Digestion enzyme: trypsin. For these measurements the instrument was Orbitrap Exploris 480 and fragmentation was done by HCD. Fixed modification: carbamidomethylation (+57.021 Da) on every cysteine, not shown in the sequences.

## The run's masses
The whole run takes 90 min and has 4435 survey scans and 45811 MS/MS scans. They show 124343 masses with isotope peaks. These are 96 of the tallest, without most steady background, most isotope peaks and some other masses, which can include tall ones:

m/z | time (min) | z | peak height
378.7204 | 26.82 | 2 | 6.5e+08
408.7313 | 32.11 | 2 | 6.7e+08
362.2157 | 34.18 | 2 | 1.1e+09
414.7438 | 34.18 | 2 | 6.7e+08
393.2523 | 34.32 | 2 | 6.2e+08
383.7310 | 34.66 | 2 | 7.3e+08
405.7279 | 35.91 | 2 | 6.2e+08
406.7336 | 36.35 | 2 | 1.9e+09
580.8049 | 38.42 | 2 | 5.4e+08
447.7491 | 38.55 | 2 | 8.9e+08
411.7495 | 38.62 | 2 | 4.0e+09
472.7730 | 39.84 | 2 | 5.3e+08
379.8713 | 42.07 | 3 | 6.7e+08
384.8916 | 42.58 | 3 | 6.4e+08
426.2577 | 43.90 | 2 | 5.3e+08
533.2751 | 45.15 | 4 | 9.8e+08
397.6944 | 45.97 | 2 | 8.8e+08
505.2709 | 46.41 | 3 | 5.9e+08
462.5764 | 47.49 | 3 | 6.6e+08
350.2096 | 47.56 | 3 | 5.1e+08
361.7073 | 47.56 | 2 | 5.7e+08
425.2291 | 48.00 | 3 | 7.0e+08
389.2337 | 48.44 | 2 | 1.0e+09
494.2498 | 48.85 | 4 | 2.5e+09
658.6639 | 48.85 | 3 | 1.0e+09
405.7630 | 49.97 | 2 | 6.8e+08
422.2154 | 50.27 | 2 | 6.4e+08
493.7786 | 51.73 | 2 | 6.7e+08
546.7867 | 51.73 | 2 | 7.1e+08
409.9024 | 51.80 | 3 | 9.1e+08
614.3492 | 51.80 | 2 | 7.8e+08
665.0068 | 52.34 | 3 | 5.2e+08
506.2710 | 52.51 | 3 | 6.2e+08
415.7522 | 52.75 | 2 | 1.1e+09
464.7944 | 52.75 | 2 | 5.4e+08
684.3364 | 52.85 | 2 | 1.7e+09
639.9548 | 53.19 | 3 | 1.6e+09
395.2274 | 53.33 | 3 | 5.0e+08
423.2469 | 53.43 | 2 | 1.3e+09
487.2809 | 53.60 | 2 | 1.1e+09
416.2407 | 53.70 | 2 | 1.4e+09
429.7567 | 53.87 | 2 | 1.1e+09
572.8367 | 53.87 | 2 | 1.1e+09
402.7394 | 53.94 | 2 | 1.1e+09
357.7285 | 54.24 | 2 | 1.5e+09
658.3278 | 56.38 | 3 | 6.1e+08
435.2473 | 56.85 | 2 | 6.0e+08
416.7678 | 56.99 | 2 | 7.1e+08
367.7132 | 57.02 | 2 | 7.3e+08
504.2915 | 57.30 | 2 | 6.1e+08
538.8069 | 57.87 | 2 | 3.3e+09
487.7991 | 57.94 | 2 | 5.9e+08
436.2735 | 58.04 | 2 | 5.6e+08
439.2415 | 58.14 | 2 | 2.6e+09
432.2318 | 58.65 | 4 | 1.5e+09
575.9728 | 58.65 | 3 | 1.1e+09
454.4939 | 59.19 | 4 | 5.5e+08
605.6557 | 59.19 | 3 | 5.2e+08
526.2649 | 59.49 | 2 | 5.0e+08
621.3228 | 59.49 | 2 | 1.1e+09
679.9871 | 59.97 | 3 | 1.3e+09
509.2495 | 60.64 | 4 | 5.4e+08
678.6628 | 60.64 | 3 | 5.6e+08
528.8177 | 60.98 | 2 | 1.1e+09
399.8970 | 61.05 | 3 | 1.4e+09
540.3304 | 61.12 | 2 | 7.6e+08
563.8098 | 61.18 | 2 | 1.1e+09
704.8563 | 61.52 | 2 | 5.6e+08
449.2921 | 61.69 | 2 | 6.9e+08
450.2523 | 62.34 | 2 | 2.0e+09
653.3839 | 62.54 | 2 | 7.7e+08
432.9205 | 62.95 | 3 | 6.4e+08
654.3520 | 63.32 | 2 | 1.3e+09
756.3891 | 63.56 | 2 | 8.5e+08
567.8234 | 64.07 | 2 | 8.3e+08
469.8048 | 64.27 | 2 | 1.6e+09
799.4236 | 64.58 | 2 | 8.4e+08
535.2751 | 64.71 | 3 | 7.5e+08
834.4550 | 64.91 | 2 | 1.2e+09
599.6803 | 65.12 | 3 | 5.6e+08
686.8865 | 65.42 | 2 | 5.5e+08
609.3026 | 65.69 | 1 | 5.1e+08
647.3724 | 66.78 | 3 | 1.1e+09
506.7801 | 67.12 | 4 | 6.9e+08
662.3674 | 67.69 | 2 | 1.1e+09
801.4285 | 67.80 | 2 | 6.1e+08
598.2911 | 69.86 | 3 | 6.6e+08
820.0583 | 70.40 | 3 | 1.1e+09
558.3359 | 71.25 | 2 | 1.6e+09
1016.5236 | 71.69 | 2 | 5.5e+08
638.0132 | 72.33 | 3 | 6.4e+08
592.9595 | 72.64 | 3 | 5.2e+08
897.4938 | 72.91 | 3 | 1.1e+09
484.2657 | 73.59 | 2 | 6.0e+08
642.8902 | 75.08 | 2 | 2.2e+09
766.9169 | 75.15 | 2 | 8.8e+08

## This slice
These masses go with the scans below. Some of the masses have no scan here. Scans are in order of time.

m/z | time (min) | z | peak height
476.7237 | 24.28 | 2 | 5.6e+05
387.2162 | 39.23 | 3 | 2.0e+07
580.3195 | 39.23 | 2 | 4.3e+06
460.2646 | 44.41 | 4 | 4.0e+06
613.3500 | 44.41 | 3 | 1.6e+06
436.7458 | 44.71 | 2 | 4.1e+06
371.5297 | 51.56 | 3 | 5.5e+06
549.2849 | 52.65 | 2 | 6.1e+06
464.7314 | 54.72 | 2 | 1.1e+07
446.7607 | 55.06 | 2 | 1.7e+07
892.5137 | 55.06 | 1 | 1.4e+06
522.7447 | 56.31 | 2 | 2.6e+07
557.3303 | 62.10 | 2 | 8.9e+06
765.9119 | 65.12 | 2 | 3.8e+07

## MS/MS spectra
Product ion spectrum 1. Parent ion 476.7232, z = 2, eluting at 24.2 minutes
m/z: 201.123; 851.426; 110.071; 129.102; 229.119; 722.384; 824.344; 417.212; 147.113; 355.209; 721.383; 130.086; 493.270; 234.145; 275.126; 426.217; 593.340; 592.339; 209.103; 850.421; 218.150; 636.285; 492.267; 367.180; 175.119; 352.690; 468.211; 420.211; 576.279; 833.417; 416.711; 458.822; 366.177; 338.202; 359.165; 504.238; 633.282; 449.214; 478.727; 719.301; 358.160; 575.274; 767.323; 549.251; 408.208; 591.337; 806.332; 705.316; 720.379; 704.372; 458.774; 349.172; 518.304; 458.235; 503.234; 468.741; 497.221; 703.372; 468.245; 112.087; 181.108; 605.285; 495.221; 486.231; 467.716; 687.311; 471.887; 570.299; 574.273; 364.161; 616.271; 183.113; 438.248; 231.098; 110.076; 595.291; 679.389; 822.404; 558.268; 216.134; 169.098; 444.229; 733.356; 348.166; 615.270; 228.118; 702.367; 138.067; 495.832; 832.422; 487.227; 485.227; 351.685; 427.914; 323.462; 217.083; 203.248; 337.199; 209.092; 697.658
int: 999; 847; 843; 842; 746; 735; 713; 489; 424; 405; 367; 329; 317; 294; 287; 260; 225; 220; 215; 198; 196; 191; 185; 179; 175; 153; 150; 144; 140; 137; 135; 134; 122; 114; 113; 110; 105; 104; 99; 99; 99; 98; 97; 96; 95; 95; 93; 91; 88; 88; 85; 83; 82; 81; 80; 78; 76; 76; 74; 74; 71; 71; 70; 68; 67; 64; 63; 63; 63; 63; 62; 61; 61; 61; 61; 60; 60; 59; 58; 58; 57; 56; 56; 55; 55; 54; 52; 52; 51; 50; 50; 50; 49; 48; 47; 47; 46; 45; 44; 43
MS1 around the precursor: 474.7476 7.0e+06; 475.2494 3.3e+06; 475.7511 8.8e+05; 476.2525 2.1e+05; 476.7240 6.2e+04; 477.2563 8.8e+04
Candidate peptides:
* KGMSEGESK | confident, 99%
Peak labels: 147.113 = y1, 234.145 = y2, 420.211 = y4, 549.251 = y5, 275.126 = y5++, 636.285 = y6, 767.323 = y7, 824.344 = y8, 719.301 = b7, 806.332 = b8, 129.102 = y1-H2O, 130.086 = y1-NH3, 216.134 = y2-H2O, 169.098 = b2-NH3, 467.716 = parent-H2O++, 468.211 = parent-NH3++

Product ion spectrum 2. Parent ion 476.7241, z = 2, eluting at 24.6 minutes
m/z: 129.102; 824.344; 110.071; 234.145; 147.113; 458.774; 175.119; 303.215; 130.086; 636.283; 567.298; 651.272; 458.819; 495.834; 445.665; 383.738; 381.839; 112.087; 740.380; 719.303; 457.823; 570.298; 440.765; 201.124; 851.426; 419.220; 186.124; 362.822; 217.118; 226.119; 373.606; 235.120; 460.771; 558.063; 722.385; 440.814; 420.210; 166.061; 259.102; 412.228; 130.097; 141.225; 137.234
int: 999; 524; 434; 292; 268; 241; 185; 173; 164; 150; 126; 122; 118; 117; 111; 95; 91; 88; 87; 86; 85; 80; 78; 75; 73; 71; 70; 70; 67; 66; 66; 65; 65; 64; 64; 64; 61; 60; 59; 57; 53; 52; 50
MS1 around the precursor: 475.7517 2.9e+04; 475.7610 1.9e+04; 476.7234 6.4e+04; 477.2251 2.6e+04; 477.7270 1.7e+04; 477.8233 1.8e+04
The same precursor as scan 1 and at about the same time. The peaks in common include that scan's b7, y1, y2, y4, y6 and y8.
Candidate peptides:
* KGMSEGESK | confident, 99%
Peak labels: 147.113 = y1, 234.145 = y2, 420.210 = y4, 636.283 = y6, 824.344 = y8, 186.124 = b2, 719.303 = b7, 129.102 = y1-H2O, 130.086 = y1-NH3, 217.118 = y2-NH3

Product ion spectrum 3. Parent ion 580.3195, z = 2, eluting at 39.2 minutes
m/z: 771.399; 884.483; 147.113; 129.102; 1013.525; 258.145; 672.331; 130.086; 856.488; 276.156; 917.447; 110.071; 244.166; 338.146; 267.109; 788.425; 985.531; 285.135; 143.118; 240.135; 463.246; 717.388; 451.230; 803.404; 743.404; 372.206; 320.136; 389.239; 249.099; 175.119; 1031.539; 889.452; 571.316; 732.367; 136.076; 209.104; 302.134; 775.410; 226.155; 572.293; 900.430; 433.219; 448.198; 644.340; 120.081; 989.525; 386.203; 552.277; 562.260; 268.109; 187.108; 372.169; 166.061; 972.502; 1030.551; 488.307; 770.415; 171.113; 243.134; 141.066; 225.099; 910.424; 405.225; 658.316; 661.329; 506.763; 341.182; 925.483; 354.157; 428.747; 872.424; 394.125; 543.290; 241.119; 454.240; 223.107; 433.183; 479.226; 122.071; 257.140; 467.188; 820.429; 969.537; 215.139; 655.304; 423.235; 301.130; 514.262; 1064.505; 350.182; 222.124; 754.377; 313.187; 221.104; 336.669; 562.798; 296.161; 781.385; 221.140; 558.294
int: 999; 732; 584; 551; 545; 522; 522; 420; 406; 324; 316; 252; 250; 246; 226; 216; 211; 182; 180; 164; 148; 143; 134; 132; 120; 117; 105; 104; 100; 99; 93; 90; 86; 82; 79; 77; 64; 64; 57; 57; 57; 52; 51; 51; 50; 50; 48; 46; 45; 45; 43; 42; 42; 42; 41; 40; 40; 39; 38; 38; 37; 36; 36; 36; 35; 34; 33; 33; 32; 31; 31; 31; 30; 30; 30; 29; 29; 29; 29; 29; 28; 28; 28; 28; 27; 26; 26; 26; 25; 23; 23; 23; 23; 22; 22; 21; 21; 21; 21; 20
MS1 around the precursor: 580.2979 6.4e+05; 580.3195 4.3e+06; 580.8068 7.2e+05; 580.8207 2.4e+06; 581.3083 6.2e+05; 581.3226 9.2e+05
Candidate peptides:
* GISREEVIEK | confident, 99%
Peak labels: 147.113 = y1, 276.156 = y2, 389.239 = y3, 488.307 = y4, 989.525 = y8, 171.113 = b2, 258.145 = b3, 543.290 = b5, 672.331 = b6, 336.669 = b6++, 771.399 = b7, 386.203 = b7++, 884.483 = b8, 1013.525 = b9, 129.102 = y1-H2O, 130.086 = y1-NH3, 972.502 = y8-NH3, 240.135 = b3-H2O, 655.304 = b6-NH3, 754.377 = b7-NH3, 143.118 = a2, 644.340 = a6, 743.404 = a7, 856.488 = a8, 985.531 = a9, 571.316 = parent-H2O++, 215.139 = int. IE-CO, 243.134 = int. IE, 514.262 = int. REEV

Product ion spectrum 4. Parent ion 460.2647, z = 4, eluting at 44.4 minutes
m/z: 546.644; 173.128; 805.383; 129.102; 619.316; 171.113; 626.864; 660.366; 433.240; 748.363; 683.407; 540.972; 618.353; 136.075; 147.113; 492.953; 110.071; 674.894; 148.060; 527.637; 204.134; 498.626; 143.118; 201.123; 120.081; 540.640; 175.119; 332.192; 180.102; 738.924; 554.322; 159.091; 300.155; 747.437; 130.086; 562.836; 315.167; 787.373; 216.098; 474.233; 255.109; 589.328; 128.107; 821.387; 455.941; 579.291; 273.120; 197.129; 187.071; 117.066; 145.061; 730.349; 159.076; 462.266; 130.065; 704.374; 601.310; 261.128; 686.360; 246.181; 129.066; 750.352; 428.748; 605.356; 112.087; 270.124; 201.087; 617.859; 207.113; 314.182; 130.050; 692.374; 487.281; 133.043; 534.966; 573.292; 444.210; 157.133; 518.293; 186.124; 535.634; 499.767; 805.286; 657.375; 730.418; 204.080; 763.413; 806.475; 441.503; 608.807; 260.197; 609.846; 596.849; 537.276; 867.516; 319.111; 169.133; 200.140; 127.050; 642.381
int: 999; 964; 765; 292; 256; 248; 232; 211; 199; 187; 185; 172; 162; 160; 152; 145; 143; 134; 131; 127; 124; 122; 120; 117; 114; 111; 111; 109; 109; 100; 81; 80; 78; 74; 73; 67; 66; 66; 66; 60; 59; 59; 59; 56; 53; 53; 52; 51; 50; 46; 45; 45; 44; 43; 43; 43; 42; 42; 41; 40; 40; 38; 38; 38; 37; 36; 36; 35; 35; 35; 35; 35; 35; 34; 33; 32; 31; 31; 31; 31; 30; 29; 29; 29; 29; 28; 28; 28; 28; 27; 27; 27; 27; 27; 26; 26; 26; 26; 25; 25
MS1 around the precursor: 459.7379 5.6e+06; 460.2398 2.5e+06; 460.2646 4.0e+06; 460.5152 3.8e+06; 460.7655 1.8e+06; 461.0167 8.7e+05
Candidate peptides:
* SIGSQIQTRPIAGTRPR | confident, 99%
Peak labels: 175.119 = y1, 657.375 = y6, 867.516 = y8, 562.836 = y10++, 683.407 = y12++, 455.941 = y12+++, 747.437 = y13++, 498.626 = y13+++, 527.637 = y14+++, 546.644 = y15+++, 201.123 = b2, 554.322 = y10-NH3++, 674.894 = y12-NH3++, 738.924 = y13-NH3++, 173.128 = a2, 255.109 = int. GSQ-H2O, 273.120 = int. GSQ, 112.087 = R-NH3 immonium

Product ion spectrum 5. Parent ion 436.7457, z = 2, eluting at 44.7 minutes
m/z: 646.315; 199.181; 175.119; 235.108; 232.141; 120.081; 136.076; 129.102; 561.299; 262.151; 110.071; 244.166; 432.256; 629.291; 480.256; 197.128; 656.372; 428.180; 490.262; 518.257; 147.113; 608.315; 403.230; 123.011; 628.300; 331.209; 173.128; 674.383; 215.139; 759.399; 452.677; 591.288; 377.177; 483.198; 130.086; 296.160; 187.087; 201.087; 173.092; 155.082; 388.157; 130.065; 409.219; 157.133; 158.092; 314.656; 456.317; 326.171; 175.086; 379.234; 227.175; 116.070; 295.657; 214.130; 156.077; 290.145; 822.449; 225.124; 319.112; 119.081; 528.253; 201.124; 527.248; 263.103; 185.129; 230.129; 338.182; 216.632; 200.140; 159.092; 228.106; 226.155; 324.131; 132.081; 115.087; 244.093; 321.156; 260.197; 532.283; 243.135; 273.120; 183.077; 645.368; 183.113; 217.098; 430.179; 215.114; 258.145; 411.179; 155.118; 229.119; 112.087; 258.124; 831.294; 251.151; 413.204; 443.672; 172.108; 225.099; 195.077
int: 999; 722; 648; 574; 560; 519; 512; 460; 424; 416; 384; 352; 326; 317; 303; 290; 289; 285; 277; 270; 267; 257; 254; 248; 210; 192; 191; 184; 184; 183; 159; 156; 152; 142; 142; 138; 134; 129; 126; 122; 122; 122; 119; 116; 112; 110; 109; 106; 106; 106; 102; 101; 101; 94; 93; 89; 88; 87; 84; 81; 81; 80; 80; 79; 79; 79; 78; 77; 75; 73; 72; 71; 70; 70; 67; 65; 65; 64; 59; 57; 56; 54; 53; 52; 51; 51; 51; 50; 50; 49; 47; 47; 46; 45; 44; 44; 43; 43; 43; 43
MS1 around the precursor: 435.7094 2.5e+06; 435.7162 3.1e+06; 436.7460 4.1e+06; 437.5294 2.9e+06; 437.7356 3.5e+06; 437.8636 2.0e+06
Candidate peptides:
* LIQDIDR | confident, 99%
Peak labels: 175.119 = y1, 290.145 = y2, 403.230 = y3, 518.257 = y4, 646.315 = y5, 759.399 = y6, 227.175 = b2, 158.092 = y1-NH3, 273.120 = y2-NH3, 628.300 = y5-H2O, 629.291 = y5-NH3, 314.656 = y5-H2O++, 199.181 = a2, 112.087 = R-NH3 immonium

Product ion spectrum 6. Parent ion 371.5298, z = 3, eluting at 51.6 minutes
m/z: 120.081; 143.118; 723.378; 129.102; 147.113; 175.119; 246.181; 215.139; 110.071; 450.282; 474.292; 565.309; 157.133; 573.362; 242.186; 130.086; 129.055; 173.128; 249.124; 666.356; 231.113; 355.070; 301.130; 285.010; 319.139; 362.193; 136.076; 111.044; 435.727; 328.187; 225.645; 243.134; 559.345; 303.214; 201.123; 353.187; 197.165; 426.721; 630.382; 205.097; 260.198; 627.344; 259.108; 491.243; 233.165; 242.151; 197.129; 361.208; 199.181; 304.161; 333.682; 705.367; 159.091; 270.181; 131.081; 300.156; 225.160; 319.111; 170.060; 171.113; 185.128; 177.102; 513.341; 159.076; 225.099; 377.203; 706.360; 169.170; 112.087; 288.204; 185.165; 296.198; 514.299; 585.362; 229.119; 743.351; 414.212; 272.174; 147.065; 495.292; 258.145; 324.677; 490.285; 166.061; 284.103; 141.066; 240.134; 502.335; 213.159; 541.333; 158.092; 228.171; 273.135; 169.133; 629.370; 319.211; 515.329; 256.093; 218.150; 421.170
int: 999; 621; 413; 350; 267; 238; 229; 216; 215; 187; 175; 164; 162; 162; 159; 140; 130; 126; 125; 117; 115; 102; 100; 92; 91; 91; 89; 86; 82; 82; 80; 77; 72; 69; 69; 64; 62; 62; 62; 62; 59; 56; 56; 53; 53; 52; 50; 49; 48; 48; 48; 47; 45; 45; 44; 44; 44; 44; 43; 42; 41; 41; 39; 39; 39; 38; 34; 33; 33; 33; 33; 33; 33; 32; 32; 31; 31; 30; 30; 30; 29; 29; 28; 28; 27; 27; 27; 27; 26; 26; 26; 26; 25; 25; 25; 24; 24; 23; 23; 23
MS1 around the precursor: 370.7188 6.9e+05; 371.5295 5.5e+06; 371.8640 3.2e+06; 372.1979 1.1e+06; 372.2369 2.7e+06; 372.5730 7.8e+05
Candidate peptides:
* LEFGTDFKR | confident, 99%
Peak labels: 175.119 = y1, 303.214 = y2, 450.282 = y3, 225.645 = y3++, 565.309 = y4, 666.356 = y5, 333.682 = y5++, 723.378 = y6, 362.193 = y6++, 435.727 = y7++, 243.134 = b2, 158.092 = y1-NH3, 324.677 = y5-H2O++, 705.367 = y6-H2O, 353.187 = y6-H2O++, 426.721 = y7-H2O++, 491.243 = y8-H2O++, 215.139 = a2, 421.170 = int. FGTD, 112.087 = R-NH3 immonium, 120.081 = F immonium

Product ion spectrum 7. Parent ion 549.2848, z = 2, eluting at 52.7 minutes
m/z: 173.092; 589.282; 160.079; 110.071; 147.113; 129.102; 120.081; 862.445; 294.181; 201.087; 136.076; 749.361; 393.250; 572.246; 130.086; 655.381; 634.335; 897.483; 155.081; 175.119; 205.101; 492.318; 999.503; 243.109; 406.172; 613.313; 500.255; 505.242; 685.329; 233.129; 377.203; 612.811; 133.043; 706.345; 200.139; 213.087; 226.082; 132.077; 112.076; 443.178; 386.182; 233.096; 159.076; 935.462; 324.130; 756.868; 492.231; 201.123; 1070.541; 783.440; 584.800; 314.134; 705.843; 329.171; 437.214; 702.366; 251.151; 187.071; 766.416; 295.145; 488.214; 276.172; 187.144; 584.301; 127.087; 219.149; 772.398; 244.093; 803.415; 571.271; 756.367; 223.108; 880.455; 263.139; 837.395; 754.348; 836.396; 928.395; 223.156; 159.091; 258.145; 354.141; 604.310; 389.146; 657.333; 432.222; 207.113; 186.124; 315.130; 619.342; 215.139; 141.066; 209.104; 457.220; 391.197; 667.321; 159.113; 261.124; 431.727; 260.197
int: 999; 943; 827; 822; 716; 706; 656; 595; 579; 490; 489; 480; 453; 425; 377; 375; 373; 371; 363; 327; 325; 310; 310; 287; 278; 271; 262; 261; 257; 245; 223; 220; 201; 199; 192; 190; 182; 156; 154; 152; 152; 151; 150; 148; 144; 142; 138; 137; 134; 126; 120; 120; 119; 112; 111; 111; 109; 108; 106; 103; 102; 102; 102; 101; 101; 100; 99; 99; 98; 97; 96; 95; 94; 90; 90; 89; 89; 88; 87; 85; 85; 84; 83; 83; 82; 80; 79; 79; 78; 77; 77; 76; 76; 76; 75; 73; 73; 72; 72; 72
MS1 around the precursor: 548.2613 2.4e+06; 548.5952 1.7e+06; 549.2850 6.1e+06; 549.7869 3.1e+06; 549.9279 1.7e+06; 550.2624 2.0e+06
Candidate peptides:
* AENQYVVFK | confident, 99%
Peak labels: 147.113 = y1, 294.181 = y2, 393.250 = y3, 492.318 = y4, 655.381 = y5, 783.440 = y6, 897.483 = y7, 201.087 = b2, 315.130 = b3, 129.102 = y1-H2O, 130.086 = y1-NH3, 276.172 = y2-H2O, 766.416 = y6-NH3, 880.455 = y7-NH3, 173.092 = a2, 391.197 = int. QYV, 406.172 = int. NQY, 505.242 = int. NQYV, 120.081 = F immonium, 136.076 = Y immonium

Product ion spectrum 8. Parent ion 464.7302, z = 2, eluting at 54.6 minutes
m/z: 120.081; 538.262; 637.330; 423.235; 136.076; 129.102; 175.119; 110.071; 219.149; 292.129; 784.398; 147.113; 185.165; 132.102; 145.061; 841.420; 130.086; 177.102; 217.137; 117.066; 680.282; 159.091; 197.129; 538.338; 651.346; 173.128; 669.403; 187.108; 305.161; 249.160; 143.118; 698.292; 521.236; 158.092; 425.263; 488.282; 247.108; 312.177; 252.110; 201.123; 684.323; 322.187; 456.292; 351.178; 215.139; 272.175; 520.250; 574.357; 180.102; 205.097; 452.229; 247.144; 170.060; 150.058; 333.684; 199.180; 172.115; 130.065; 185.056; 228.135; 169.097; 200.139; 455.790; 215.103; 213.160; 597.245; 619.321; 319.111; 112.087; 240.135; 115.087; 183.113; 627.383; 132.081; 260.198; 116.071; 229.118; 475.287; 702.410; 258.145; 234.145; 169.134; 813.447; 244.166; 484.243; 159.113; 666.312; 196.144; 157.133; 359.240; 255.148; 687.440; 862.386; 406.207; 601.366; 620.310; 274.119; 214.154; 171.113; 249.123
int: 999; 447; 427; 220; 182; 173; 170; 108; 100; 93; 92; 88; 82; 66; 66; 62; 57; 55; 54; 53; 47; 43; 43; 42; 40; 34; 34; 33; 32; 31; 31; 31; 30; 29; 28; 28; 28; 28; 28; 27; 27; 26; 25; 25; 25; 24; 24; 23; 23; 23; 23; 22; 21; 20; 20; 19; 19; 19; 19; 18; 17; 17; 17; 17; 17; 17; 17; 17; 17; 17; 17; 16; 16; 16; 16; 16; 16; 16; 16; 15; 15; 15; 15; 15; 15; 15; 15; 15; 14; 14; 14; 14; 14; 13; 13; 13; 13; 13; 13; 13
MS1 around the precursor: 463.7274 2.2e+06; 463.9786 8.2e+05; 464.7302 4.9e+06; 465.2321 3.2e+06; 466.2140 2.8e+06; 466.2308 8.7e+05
Candidate peptides:
* SGFVDTFR | confident, 99%
Peak labels: 175.119 = y1, 322.187 = y2, 423.235 = y3, 538.262 = y4, 637.330 = y5, 784.398 = y6, 841.420 = y7, 145.061 = b2, 292.129 = b3, 158.092 = y1-NH3, 305.161 = y2-NH3, 406.207 = y3-NH3, 520.250 = y4-H2O, 521.236 = y4-NH3, 619.321 = y5-H2O, 620.310 = y5-NH3, 274.119 = b3-H2O, 117.066 = a2, 177.102 = int. GF-CO, 187.108 = int. VD-CO, 205.097 = int. GF, 215.103 = int. VD, 219.149 = int. FV-CO, 247.144 = int. FV, 249.123 = int. TF, 112.087 = R-NH3 immonium, 120.081 = F immonium

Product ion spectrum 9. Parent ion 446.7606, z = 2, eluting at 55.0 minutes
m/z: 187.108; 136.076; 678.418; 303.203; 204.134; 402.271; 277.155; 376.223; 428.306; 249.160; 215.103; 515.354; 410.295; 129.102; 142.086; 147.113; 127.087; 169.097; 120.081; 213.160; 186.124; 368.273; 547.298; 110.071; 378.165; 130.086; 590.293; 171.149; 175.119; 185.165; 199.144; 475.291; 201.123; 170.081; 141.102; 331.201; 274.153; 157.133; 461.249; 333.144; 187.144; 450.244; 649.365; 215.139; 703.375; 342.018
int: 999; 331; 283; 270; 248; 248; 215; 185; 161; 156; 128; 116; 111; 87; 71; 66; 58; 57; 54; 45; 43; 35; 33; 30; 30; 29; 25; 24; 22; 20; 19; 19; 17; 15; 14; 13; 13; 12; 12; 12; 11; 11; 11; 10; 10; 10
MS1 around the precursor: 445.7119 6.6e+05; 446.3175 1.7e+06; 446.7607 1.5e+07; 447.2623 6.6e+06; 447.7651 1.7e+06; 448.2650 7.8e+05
Candidate peptides:
* DVYIVVGK | confident, 99%
Peak labels: 147.113 = y1, 204.134 = y2, 303.203 = y3, 402.271 = y4, 515.354 = y5, 678.418 = y6, 215.103 = b2, 378.165 = b3, 129.102 = y1-H2O, 130.086 = y1-NH3, 186.124 = y2-H2O, 331.201 = y6-NH3++, 187.108 = a2, 171.149 = int. VV-CO, 185.165 = int. IV-CO, 199.144 = int. VV, 213.160 = int. IV, 249.160 = int. YI-CO, 277.155 = int. YI, 376.223 = int. VYI, 475.291 = int. VYIV, 136.076 = Y immonium

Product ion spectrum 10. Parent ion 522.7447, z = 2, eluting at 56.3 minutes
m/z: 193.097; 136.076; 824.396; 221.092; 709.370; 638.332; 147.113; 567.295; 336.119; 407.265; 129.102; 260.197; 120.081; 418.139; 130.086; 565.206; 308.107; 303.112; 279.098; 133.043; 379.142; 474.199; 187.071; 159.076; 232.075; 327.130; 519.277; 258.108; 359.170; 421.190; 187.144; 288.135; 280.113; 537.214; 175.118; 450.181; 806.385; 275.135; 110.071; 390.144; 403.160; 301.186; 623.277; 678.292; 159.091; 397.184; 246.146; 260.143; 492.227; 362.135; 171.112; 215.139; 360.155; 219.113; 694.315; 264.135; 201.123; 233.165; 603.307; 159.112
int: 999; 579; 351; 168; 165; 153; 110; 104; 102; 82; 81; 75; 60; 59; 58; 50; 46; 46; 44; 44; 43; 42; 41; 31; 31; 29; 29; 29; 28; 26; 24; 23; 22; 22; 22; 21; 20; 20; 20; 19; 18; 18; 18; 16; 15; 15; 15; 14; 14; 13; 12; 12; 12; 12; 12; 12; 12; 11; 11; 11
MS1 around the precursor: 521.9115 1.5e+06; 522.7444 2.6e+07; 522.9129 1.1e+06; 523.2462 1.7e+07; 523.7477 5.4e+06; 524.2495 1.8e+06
Candidate peptides:
* GYDAACFLK | confident, 99%
Peak labels: 147.113 = y1, 260.197 = y2, 407.265 = y3, 567.295 = y4, 638.332 = y5, 709.370 = y6, 824.396 = y7, 221.092 = b2, 336.119 = b3, 129.102 = y1-H2O, 130.086 = y1-NH3, 806.385 = y7-H2O, 193.097 = a2, 159.076 = int. DA-CO, 187.071 = int. DA, 232.075 = int. AC, 258.108 = int. DAA, 279.098 = int. YD, 280.113 = int. CF-CO, 303.112 = int. AAC, 308.107 = int. CF, 379.142 = int. ACF, 418.139 = int. DAAC, 421.190 = int. CFL, 450.181 = int. AACF, 492.227 = int. ACFL, 120.081 = F immonium, 133.043 = C(cam) immonium, 136.076 = Y immonium

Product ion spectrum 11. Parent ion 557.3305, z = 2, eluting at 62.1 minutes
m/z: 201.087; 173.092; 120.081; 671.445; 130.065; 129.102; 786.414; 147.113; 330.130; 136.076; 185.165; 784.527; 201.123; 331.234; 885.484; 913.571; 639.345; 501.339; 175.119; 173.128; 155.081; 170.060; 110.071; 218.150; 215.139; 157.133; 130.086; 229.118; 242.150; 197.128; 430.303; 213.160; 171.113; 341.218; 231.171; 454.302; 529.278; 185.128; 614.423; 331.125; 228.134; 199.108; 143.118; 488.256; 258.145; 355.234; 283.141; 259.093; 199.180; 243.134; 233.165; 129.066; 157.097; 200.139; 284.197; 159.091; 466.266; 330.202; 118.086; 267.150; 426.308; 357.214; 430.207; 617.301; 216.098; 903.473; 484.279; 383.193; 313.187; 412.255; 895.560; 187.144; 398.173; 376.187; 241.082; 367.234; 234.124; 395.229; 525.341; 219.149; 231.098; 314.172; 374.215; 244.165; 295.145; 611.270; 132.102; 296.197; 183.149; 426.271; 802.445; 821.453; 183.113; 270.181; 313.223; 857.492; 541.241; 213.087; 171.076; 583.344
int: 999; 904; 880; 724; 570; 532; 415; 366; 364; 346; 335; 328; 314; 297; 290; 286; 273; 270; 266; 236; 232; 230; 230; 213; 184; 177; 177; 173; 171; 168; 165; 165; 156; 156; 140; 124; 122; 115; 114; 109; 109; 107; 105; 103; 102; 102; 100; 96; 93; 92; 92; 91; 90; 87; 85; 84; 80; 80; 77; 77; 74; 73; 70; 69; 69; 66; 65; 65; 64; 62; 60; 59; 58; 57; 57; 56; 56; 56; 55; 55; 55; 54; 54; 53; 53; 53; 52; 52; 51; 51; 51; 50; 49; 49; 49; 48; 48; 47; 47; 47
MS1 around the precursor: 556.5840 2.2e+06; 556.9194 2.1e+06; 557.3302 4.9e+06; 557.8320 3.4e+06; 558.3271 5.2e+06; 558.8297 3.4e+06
Candidate peptides:
* AEELGLAVLAK | confident, 99%
Peak labels: 147.113 = y1, 218.150 = y2, 331.234 = y3, 430.303 = y4, 501.339 = y5, 614.423 = y6, 671.445 = y7, 784.527 = y8, 913.571 = y9, 201.087 = b2, 330.130 = b3, 129.102 = y1-H2O, 130.086 = y1-NH3, 200.139 = y2-H2O, 201.123 = y2-NH3, 313.223 = y3-H2O, 895.560 = y9-H2O, 173.092 = a2, 242.150 = int. GLA, 284.197 = int. LGL, 341.218 = int. GLAV, 355.234 = int. LGLA

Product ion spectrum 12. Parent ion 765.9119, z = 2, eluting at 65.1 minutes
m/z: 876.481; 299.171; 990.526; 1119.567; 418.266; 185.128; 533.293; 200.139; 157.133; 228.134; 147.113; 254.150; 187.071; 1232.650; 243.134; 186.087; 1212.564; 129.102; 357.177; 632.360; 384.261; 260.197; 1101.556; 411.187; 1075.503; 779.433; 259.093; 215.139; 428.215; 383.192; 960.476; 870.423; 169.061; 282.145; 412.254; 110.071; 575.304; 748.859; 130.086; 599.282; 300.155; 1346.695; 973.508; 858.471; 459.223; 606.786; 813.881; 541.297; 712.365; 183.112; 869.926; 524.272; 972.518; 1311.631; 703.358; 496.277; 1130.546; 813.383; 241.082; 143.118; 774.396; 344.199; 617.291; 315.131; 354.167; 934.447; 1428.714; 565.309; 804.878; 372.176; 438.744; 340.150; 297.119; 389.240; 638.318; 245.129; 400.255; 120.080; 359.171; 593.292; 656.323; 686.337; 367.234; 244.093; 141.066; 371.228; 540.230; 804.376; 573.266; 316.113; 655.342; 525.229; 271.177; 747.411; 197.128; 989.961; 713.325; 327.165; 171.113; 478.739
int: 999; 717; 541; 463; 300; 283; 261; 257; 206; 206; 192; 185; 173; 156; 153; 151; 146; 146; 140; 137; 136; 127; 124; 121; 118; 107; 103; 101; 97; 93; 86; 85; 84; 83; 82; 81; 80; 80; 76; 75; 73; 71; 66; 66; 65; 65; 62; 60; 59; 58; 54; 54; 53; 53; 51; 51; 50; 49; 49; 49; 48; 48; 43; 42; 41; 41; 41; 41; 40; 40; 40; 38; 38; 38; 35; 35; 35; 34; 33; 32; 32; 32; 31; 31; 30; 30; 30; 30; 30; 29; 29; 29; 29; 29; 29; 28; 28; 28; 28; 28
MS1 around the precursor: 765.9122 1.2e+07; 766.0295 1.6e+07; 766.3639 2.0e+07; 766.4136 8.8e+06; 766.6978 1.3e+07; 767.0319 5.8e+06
Candidate peptides:
* LANLENPFVDGTIK | confident, 99%
Peak labels: 147.113 = y1, 260.197 = y2, 418.266 = y4, 533.293 = y5, 632.360 = y6, 779.433 = y7, 876.481 = y8, 438.744 = y8++, 990.526 = y9, 1119.567 = y10, 1232.650 = y11, 1346.695 = y12, 185.128 = b2, 299.171 = b3, 412.254 = b4, 541.297 = b5, 655.342 = b6, 129.102 = y1-H2O, 130.086 = y1-NH3, 400.255 = y4-H2O, 858.471 = y8-H2O, 972.518 = y9-H2O, 1101.556 = y10-H2O, 282.145 = b3-NH3, 524.272 = b5-NH3, 638.318 = b6-NH3, 157.133 = a2, 271.177 = a3, 384.261 = a4, 186.087 = int. AN, 197.128 = int. TI-H2O, 200.139 = int. NL-CO, 215.139 = int. TI, 228.134 = int. NL, 243.134 = int. LE, 244.093 = int. EN, 245.129 = int. PF, 344.199 = int. PFV, 357.177 = int. NLE, 359.171 = int. NPF, 428.215 = int. ANLE, 459.223 = int. PFVD, 617.291 = int. PFVDGT, 120.080 = F immonium
Likely interfering peptide: EGIEELEGQVHDWAQGEELK, charge 3, m/z 766.03; its peaks: 187.071 = b2, 300.155 = b3, 389.240 = y3, 575.304 = y5, 703.358 = y6, 774.396 = y7, 960.476 = y8, 1075.503 = y9, 1212.564 = y10, 1311.631 = y11

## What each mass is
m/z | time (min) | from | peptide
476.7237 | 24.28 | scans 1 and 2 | KGMSEGESK
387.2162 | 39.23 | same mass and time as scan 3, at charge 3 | GISREEVIEK
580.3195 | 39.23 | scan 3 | GISREEVIEK
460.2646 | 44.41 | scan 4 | SIGSQIQTRPIAGTRPR
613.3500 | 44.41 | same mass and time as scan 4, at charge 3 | SIGSQIQTRPIAGTRPR
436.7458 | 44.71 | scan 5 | LIQDIDR
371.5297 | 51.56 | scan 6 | LEFGTDFKR
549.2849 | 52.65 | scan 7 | AENQYVVFK
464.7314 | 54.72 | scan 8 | SGFVDTFR
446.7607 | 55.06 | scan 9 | DVYIVVGK
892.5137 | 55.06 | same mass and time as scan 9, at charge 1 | DVYIVVGK
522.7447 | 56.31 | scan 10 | GYDAACFLK
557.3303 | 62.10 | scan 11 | AEELGLAVLAK
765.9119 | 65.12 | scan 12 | LANLENPFVDGTIK